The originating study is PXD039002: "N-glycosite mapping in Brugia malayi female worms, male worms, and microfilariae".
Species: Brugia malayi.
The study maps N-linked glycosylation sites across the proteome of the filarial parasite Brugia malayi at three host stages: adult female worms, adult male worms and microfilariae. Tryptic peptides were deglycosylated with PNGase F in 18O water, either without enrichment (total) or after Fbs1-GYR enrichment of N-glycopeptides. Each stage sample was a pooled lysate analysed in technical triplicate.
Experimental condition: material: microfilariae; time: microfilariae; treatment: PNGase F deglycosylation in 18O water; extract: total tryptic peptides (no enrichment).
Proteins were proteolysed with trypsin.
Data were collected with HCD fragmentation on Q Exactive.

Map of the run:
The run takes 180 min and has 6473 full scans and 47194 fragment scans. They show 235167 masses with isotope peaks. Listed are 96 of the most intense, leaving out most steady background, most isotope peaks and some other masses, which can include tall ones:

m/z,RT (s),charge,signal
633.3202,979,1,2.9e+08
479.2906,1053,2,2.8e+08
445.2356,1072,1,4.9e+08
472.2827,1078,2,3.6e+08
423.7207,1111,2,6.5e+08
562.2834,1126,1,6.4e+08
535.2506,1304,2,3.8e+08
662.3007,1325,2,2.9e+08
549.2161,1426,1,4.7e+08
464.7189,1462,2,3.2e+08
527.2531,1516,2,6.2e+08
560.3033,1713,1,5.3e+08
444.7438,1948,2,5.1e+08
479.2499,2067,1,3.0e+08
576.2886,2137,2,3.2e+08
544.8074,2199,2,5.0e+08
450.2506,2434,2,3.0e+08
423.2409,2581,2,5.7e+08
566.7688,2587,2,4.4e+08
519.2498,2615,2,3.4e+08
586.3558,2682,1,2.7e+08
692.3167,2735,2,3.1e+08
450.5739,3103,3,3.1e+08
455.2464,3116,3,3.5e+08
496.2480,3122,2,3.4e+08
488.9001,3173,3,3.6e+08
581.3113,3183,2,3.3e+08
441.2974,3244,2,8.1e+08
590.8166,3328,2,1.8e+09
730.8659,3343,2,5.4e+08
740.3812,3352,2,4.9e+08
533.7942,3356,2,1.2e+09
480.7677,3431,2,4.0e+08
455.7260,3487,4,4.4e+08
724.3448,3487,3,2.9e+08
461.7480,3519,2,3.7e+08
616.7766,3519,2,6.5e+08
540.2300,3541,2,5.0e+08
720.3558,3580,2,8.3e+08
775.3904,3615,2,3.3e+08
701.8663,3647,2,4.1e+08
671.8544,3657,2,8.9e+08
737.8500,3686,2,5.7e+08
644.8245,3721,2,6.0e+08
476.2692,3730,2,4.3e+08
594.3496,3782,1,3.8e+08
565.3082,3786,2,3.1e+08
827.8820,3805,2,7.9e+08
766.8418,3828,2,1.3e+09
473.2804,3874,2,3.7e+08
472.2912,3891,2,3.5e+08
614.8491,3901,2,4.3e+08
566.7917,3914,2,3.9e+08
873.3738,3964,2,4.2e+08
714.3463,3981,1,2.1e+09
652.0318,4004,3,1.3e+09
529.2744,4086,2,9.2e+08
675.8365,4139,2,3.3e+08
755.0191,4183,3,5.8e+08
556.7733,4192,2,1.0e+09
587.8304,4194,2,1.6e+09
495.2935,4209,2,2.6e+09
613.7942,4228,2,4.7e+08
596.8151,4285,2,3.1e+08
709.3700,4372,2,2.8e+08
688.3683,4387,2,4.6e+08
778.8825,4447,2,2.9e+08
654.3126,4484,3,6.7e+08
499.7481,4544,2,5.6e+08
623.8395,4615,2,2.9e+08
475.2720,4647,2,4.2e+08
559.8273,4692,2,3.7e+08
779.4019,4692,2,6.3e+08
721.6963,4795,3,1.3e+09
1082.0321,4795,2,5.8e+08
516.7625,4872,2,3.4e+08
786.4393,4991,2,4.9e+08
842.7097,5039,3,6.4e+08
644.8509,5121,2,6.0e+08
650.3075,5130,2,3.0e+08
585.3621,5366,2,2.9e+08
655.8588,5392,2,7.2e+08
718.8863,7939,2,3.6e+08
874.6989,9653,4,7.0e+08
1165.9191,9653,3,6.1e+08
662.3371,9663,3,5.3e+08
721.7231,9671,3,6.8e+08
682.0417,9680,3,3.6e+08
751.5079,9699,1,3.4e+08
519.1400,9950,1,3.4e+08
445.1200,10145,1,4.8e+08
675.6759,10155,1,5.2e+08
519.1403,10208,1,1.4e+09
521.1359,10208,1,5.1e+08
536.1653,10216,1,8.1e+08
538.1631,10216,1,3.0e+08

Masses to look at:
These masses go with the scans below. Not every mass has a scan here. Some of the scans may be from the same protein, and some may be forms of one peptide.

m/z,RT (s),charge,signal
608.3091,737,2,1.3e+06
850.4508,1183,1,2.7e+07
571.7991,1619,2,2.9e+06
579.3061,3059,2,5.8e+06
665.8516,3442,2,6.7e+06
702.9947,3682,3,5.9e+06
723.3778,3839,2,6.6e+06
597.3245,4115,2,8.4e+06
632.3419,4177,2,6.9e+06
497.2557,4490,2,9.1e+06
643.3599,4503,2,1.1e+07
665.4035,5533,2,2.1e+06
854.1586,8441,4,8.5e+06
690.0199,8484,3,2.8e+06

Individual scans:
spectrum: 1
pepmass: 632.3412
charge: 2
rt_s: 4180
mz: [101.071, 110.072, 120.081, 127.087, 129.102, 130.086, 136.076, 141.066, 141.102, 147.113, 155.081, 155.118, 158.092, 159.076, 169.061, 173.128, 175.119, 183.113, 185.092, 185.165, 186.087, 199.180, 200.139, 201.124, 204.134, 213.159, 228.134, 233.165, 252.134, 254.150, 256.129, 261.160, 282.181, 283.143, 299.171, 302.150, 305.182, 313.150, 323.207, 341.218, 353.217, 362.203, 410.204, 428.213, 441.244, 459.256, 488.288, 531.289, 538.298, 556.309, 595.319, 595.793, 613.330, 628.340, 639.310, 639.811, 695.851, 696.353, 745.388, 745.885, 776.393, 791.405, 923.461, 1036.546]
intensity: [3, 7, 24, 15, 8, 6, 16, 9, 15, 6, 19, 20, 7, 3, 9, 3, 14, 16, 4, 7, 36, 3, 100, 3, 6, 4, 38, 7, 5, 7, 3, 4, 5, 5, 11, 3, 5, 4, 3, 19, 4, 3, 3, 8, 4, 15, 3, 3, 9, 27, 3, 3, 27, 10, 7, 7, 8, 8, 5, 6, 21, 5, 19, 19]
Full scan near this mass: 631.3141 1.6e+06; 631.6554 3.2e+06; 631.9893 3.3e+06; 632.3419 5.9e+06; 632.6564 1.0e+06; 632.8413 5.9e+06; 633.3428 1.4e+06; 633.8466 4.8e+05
Plausible peptides: {"NILFYGPPGTGK": "confident"}
From: BMA-ATAD-3, isoform a (Bma-atad-3, A0A1P6C0U4)
Interpreted peaks: a2 (200.139); b2 (228.134); y7 (613.330); y6 (556.309); immonium F (120.081); y8 (776.393); y9 (923.461); b3 (341.218); int. GP (155.081); y10 (1036.546); immonium Y (136.076); y5 (459.256); int. GP-CO (127.087); int. GT-H2O (141.066); y6-H2O (538.298); y1-H2O (129.102); int. LF-CO (233.165); y2 (204.134); y1-NH3 (130.086); y1 (147.113); int. GPP (252.134); y3 (305.182); int. LF (261.160); y5-H2O (441.244); int. PGTG (313.150); b3-H2O (323.207); y4 (362.203); y7-H2O (595.319); int. PPGTG (410.204); b4 (488.288); int. GT (159.076); int. PGT (256.129)

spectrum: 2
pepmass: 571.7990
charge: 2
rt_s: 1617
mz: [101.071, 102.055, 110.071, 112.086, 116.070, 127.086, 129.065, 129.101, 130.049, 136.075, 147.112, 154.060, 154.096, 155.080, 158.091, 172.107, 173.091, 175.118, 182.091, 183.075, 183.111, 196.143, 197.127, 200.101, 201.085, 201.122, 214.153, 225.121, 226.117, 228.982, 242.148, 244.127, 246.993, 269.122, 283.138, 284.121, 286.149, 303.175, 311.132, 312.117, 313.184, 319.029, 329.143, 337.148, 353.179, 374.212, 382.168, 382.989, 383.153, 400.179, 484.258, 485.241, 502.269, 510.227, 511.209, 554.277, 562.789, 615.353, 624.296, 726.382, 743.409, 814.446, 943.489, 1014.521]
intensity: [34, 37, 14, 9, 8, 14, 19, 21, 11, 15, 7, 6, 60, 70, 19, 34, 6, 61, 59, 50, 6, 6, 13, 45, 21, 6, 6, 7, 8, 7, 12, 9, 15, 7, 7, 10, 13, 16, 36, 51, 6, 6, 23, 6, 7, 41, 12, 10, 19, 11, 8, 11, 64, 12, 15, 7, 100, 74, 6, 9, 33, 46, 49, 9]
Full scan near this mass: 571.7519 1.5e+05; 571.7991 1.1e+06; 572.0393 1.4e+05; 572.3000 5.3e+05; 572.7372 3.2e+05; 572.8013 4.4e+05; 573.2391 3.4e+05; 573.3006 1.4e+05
Plausible peptides: {"QAEAQIQAQR": "confident"}
From: BMA-ATAD-3, isoform a (Bma-atad-3, A0A1P6C0U4)
Interpreted peaks: precursor-H2O++ (562.789); y5 (615.353); y4 (502.269); y1 (175.118); b2-H2O (182.091); b3-NH3 (312.117); b2-NH3 (183.075); y8 (943.489); y7 (814.446); b2 (200.101); y3 (374.212); immonium E (102.055); b3-H2O (311.132); a2 (172.107); a1 (101.071); y6 (743.409); b3 (329.143); int. AE (201.085); b4-NH3 (383.153); y1-NH3 (158.091); y2 (303.175); b5-NH3 (511.209); y2-NH3 (286.149); b4-H2O (382.168); b5-H2O (510.227); int. QI (242.148); b4 (400.179); y4-NH3 (485.241); y6-NH3 (726.382); immonium R-NH3 (112.086); y9 (1014.521); y4-H2O (484.258); b6-NH3 (624.296); int. QI-CO (214.153); int. AQI (313.184); int. AE-CO (173.091)

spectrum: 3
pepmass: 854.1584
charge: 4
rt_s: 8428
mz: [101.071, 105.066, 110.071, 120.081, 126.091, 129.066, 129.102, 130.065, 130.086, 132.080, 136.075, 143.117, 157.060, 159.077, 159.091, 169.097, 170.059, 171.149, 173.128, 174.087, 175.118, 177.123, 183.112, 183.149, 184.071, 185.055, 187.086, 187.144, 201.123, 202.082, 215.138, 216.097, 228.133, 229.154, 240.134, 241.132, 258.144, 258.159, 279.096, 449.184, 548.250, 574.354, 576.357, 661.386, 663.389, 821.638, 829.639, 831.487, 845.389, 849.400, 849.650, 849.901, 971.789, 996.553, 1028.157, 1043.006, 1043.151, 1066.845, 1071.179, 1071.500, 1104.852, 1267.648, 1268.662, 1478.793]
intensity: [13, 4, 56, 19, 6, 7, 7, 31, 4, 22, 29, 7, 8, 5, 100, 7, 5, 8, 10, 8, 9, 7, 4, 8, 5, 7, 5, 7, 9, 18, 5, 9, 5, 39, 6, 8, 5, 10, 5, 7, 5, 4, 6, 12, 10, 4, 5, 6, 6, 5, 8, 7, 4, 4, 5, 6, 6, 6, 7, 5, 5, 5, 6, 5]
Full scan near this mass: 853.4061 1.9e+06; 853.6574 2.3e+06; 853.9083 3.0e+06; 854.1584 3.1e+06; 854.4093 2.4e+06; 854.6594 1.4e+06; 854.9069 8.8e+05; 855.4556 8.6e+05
Plausible peptides: no peptide assigned

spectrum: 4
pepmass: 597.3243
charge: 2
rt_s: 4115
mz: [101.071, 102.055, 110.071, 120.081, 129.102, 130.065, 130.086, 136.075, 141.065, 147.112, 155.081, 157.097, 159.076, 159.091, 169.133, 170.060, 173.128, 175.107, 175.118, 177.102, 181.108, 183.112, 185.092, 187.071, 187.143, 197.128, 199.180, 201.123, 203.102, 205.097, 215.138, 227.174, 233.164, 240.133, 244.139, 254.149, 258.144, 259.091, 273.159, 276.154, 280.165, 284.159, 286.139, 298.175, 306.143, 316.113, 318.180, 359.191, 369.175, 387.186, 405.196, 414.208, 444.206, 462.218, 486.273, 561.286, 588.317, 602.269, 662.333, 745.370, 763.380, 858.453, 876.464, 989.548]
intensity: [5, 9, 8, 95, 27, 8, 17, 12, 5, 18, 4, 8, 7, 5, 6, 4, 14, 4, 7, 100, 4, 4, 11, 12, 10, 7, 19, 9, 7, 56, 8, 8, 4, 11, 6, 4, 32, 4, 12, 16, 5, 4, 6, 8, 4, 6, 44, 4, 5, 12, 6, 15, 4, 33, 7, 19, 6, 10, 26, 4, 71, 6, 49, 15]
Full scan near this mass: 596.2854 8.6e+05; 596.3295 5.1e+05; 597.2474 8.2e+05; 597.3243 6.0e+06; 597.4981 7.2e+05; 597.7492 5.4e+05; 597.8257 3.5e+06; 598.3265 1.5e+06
Plausible peptides: {"GFLLTTVGEEK": "confident"}
From: Persulfide dioxygenase ETHE1, mitochondrial (bma-ethe-1, A0A0K0J6E1)
Interpreted peaks: a2 (177.102); immonium F (120.081); y7 (763.380); b2 (205.097); y8 (876.464); b3 (318.180); y4 (462.218); y2-H2O (258.144); y1-H2O (129.102); y6 (662.333); int. LL-CO (199.180); y5 (561.286); y1 (147.112); y1-NH3 (130.086); y2 (276.154); y9 (989.548); int. TV-CO (173.128); int. GE (187.071); y3-H2O (387.186); int. TT-H2O (185.092); int. LT-CO (187.143); immonium E (102.055); int. TV (201.123); int. LL (227.174); int. VG (157.097); int. LT (215.138); int. GE-CO (159.076); int. LT-H2O (197.128); y9-H2O++ (486.273); int. TT (203.102); int. GEE (316.113); y8-H2O (858.453); int. VGE (286.139); precursor-H2O++ (588.317); y3 (405.196); y4-H2O (444.206); y7-H2O (745.370); int. EE (259.091); int. TT-CO (175.107); int. TTVG (359.191); int. TV-H2O (183.112)

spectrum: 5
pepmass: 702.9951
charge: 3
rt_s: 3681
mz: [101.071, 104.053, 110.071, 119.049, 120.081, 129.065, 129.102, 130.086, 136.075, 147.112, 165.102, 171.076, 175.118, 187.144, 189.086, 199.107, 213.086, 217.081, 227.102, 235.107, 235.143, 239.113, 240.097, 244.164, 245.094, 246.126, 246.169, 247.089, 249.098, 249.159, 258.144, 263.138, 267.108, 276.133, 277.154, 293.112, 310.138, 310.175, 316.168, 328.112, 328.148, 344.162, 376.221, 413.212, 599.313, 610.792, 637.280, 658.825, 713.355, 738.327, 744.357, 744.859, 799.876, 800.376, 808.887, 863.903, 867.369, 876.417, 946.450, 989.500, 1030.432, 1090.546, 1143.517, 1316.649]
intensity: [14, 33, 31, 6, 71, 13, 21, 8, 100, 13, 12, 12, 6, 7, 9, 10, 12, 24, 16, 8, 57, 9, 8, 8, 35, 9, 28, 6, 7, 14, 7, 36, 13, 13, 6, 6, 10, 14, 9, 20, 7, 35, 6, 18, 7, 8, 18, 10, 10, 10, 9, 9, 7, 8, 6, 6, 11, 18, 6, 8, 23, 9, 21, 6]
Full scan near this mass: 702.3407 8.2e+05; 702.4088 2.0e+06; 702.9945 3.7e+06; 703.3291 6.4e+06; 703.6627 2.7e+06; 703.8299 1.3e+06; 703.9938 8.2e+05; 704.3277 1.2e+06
Plausible peptides: {"TDFQQGNPETLYNSVHEK": "confident"}
From: Persulfide dioxygenase ETHE1, mitochondrial (bma-ethe-1, A0A0K0J6E1)
Interpreted peaks: immonium Y (136.075); immonium F (120.081); immonium H (110.071); b2 (217.081); y1-H2O (129.102); y7 (876.417); y3 (413.212); immonium Q (101.071); y1 (147.112); y6 (713.355); y11++ (658.825); int. PET-H2O (310.138); a2 (189.086); y9 (1090.546); y13++ 13C (744.859); y13++ (744.357); y1-NH3 (130.086); y8 (989.500); y14-NH3++ 13C (800.376); int. PET (328.148); y2-H2O (258.144); y5 (599.313); y14-NH3++ (799.876); y11 (1316.649); y15-NH3++ (863.903)

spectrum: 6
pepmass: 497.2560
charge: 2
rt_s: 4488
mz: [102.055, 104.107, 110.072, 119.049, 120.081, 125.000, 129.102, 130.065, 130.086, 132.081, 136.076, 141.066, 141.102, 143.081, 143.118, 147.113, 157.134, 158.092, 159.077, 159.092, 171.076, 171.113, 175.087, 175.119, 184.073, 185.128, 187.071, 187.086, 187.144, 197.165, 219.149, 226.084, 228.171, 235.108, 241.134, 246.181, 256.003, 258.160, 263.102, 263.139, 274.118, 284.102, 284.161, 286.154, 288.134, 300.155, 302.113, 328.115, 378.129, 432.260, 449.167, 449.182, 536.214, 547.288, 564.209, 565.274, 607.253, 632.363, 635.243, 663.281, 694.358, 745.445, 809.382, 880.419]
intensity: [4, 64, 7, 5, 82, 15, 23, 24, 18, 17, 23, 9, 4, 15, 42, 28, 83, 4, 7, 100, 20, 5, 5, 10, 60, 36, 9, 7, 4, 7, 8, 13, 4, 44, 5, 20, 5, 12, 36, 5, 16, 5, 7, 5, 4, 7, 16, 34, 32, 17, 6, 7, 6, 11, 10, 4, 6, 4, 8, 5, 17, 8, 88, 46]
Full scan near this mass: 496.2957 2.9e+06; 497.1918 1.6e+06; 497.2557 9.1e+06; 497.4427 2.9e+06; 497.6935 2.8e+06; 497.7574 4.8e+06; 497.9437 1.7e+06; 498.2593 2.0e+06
Plausible peptides: {"LADFDWVK": "confident"}
From: BMA-ATAD-3, isoform a (Bma-atad-3, A0A1P6C0U4)
Interpreted peaks: immonium W (159.092); y6 (809.382); a2 (157.134); immonium F (120.081); y7 (880.419); int. DF-CO (235.108); b2 (185.128); int. DF (263.102); int. DFD (378.129); y1 (147.113); y1-H2O (129.102); y2 (246.181); y1-NH3 (130.086); y3 (432.260); y5 (694.358); int. DW (302.113); int. DW-CO (274.118); int. WV-CO (258.160); y4 (547.288); int. DFDW (564.209); int. AD (187.071); b3 (300.155); int. FDW (449.182); int. AD-CO (159.077); int. ADFD (449.167); int. WV (286.154); y2-H2O (228.171)

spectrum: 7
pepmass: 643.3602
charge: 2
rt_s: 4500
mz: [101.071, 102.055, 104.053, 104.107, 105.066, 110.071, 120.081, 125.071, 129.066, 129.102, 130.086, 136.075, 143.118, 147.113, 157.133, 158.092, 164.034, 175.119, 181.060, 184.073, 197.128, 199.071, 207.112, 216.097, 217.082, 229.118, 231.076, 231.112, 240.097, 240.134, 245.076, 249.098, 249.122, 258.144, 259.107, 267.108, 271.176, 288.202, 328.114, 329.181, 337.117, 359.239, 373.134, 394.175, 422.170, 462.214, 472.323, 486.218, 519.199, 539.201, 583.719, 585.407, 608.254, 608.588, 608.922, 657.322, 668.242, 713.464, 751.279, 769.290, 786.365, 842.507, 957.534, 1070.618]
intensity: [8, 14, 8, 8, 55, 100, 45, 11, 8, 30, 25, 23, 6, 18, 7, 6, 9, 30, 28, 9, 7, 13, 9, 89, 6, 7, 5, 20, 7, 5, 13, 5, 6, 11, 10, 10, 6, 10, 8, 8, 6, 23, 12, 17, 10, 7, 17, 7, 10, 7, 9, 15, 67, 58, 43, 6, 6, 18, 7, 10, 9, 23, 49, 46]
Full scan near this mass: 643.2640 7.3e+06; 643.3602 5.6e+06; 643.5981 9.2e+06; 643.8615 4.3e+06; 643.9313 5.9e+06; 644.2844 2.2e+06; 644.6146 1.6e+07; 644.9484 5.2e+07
Plausible peptides: {"SQIDEQLLAIR": "confident"}
From: Eukaryotic translation initiation factor 3 subunit L (Bm2278, A8PHP4)
Interpreted peaks: b2 (216.097); y8 (957.534); y9 (1070.618); y1 (175.119); y3 (359.239); y7 (842.507); y6 (713.464); y4 (472.323); y5 (585.407); immonium E (102.055); b2-NH3 (199.071); int. DEQ (373.134); y2 (288.202); immonium Q (101.071); b3 (329.181); int. QIDE (486.218); y1-NH3 (158.092); y2-NH3 (271.176)

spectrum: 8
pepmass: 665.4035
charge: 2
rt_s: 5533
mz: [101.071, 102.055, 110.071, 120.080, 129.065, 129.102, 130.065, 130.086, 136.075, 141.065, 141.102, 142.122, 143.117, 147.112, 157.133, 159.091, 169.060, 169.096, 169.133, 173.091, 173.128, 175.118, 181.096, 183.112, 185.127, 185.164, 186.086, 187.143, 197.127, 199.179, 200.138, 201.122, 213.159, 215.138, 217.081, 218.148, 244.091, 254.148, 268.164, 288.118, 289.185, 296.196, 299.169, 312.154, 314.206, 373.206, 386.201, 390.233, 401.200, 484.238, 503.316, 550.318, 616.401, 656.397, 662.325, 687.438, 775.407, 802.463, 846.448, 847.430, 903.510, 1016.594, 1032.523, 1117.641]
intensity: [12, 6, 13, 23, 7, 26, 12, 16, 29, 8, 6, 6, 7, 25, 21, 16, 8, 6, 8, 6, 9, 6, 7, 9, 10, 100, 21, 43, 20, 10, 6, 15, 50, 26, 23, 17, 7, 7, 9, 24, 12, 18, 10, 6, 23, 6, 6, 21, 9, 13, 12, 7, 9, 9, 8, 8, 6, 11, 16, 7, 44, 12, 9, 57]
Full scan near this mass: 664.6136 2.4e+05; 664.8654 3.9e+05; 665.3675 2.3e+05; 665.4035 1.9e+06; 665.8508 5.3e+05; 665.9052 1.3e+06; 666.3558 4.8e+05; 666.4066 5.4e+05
Plausible peptides: {"IVTLTDAILTAAK": "confident"}
From: BMA-RAN-2, isoform b (Bma-ran-2, A0A1P6BUG9)
Interpreted peaks: a2 (185.164); y11 (1117.641); b2 (213.159); y9 (903.510); int. TL-CO (187.143); y1-H2O (129.102); int. TL (215.138); y1 (147.112); int. TDA (288.118); int. TD (217.081); b3 (314.206); int. AI-CO (157.133); y4 (390.233); int. TL-H2O (197.127); b3-H2O (296.196); y2 (218.148); y1-NH3 (130.086); y2-NH3 (201.122); y10 (1016.594); y5 (503.316); y3 (289.185); y8 (802.463); int. AI (185.127); precursor-H2O++ (656.397); int. LTDA (401.200); y6 (616.401); y7 (687.438); y11-H2O++ (550.318); y4-NH3 (373.206); y2-H2O (200.138); int. TA (173.091)

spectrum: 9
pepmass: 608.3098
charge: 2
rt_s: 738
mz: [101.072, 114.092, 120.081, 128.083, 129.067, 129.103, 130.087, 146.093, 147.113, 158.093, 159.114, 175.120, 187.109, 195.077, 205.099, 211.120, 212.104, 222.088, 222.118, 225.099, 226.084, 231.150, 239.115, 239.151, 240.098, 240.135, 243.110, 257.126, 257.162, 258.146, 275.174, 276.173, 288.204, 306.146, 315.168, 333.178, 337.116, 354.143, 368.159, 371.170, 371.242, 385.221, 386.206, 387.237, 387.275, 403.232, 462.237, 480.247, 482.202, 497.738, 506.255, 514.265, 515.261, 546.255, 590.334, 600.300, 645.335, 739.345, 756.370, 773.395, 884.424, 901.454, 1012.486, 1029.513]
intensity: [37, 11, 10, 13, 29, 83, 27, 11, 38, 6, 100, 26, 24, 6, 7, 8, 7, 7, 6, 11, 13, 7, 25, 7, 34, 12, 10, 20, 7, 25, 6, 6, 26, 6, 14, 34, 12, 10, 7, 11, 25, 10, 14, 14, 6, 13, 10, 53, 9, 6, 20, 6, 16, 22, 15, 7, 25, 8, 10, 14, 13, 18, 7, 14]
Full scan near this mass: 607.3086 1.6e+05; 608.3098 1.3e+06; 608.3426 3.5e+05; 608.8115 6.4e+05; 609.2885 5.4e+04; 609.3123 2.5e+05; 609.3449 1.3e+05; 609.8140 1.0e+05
Plausible peptides: {"SVQQQNQQQK": "confident"}
From: Eukaryotic translation initiation factor 3 subunit L (Bm2278, A8PHP4)
Interpreted peaks: a2 (159.114); y1-H2O (129.103); y1 (147.113); immonium Q (101.072); y1-NH3 (130.087); y2-NH3 (258.146); y5 (645.335); b2 (187.109); y7 (901.454); y8++ (515.261); b3 (315.168); y3-NH3 (386.206); y8 (1029.513); y6 (773.395); y7-NH3 (884.424); y3 (403.232); int. QQN (371.170); y3-H2O (385.221); y6-NH3 (756.370); y2-H2O (257.162); y8-NH3 (1012.486); y4-NH3 (514.265); y2 (275.174)

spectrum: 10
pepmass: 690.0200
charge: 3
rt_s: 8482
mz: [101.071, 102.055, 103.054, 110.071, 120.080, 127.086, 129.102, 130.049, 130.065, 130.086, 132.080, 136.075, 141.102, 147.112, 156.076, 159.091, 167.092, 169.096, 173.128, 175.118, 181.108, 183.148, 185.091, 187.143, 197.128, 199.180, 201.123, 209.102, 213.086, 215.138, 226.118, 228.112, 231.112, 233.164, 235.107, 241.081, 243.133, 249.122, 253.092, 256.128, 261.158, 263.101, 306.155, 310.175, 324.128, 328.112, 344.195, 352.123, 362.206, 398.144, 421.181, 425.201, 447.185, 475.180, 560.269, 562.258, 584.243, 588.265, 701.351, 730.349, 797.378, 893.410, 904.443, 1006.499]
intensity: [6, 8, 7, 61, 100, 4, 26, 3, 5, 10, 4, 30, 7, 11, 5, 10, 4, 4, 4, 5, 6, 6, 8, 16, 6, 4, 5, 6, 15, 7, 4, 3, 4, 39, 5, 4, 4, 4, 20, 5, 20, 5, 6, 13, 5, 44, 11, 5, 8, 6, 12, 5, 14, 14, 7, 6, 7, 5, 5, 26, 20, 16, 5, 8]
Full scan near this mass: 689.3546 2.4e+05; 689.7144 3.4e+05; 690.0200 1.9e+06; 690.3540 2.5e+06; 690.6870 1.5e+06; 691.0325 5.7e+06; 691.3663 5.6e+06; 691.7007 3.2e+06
Plausible peptides: {"IFTLPDDFLLYPAHDYK": "confident"}
From: Persulfide dioxygenase ETHE1, mitochondrial (bma-ethe-1, A0A0K0J6E1)
Interpreted peaks: immonium F (120.080); immonium H (110.071); int. PDD (328.112); a2 (233.164); immonium Y (136.075); y1-H2O (129.102); y6 (730.349); int. HD (253.092); b2 (261.158); y13++ (797.378); int. TL-CO (187.143); y7 (893.410); int. PD (213.086); int. PDDF (475.180); y2 (310.175); int. PAHD (421.181); b3-H2O (344.195); y1 (147.112); y1-NH3 (130.086); y8 (1006.499); int. PD-CO (185.091); b3 (362.206); int. PA-CO (141.102); int. PAHDY (584.243); int. TL (215.138); int. AH (209.102); y4 (562.258); int. TL-H2O (197.128); int. AH-CO (181.108); int. PAH (306.155); int. PDDFLL (701.351); int. PDDFL (588.265); int. DF (263.101); int. DF-CO (235.107); y3 (425.201); int. AHD (324.128); y15++ (904.443); int. PA (169.096); int. FT (249.122); int. FT-H2O (231.112)

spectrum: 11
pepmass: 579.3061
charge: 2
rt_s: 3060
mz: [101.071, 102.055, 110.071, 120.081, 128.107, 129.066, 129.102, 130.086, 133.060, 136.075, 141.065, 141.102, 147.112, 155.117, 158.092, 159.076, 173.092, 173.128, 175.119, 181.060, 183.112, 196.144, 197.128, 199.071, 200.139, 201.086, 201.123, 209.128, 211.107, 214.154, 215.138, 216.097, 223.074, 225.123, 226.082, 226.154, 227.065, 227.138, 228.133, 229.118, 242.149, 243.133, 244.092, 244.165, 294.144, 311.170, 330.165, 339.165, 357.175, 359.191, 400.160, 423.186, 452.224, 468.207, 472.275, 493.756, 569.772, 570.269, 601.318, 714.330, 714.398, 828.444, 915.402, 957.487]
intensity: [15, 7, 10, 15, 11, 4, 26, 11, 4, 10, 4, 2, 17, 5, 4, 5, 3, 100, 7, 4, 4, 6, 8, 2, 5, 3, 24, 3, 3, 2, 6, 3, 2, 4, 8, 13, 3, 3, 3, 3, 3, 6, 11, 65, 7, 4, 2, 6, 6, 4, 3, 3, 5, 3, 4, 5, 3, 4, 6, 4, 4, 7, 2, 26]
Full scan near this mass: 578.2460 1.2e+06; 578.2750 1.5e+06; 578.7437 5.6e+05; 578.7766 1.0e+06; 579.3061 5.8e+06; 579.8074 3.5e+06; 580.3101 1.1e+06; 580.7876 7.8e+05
Plausible peptides: {"TVENLELDPK": "confident"}
From: Eukaryotic translation initiation factor 3 subunit L (Bm2278, A8PHP4)
Interpreted peaks: a2 (173.128); y2 (244.165); y1-H2O (129.102); y8 (957.487); b2 (201.123); y1 (147.112); y2-H2O (226.154); int. EN (244.092); y1-NH3 (130.086); int. EN-H2O (226.082); y7 (828.444); immonium E (102.055); int. LE (243.133); y5 (601.318); int. ENL-H2O (339.165); int. ENL (357.175); int. LE-CO (215.138); int. NL-CO (200.139); y3 (359.191); y6 (714.398); int. LE-H2O (225.123); b2-H2O (183.112); y4 (472.275); int. NL (228.133); y2-NH3 (227.138); int. VE-H2O (211.107); int. EN-CO (216.097); int. VE (229.118); b3 (330.165)

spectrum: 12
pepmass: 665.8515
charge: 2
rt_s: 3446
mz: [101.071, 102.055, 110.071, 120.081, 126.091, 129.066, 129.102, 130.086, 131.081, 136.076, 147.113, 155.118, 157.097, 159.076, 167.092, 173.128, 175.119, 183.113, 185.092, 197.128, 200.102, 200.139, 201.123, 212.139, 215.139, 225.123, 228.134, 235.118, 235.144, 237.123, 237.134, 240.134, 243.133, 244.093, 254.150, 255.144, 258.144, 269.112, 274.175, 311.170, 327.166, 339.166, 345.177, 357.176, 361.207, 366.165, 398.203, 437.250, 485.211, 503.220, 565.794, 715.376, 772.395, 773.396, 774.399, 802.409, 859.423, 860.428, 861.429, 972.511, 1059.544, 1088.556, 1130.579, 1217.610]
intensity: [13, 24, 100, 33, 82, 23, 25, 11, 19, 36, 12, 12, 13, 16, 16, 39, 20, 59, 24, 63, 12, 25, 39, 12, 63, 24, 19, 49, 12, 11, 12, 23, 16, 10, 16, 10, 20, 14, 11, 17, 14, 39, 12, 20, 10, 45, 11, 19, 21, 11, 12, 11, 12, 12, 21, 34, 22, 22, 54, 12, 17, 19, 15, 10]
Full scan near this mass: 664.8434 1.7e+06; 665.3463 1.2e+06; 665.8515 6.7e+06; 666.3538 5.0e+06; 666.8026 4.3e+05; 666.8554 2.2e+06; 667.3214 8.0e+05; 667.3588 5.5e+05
Plausible peptides: {"EINLSGNELSPR via the M+2 peak": "fairly confident"}
From: BMA-RAN-2, isoform b (Bma-ran-2, A0A1P6BUG9)
Interpreted peaks: a2 (215.139); y8 13C2 (861.429); b3-H2O (339.166); a1 (102.055); b2-H2O (225.123); y8 13C (860.428); y8 (859.423); y7 13C2 (774.399); y1 (175.119); b3 (357.176); b2 (243.133); y7 13C (773.396); y9 (972.511); y7 (772.395); y6 (715.376); y2-NH3 (255.144)

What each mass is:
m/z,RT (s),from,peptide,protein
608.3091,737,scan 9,SVQQQNQQQK,Bm2278
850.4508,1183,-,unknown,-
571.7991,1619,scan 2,QAEAQIQAQR,Bma-atad-3
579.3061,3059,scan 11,TVENLELDPK,Bm2278
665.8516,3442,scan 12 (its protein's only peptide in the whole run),EINLSGNELSPR via the M+2 peak,Bma-ran-2 (rests on one peptide)
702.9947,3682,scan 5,TDFQQGNPETLYNSVHEK,bma-ethe-1
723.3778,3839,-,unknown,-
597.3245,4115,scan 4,GFLLTTVGEEK,bma-ethe-1
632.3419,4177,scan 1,NILFYGPPGTGK,Bma-atad-3
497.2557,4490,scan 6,LADFDWVK,Bma-atad-3
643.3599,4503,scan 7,SQIDEQLLAIR,Bm2278
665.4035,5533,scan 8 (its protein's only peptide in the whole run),IVTLTDAILTAAK,Bma-ran-2 (rests on one peptide)
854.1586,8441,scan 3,unknown,-
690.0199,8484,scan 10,IFTLPDDFLLYPAHDYK,bma-ethe-1

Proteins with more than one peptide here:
- Scans 1, 2 and 6: 3 peptides of BMA-ATAD-3, isoform a (Bma-atad-3, A0A1P6C0U4). These scans cover residues 94-103, 346-357 and 507-514 of its 605 residues.
- Scans 4, 5 and 10: 3 peptides of Persulfide dioxygenase ETHE1, mitochondrial (bma-ethe-1, A0A0K0J6E1). These scans cover residues 146-191 of its 242 residues.
- Scans 7, 9 and 11: 3 peptides of Eukaryotic translation initiation factor 3 subunit L (Bm2278, A8PHP4). These scans cover residues 216-226, 271-280 and 326-335 of its 550 residues.
- Scans 8 and 12: 2 peptides of BMA-RAN-2, isoform b (Bma-ran-2, A0A1P6BUG9). These scans cover residues 287-298 and 714-726 of its 819 residues.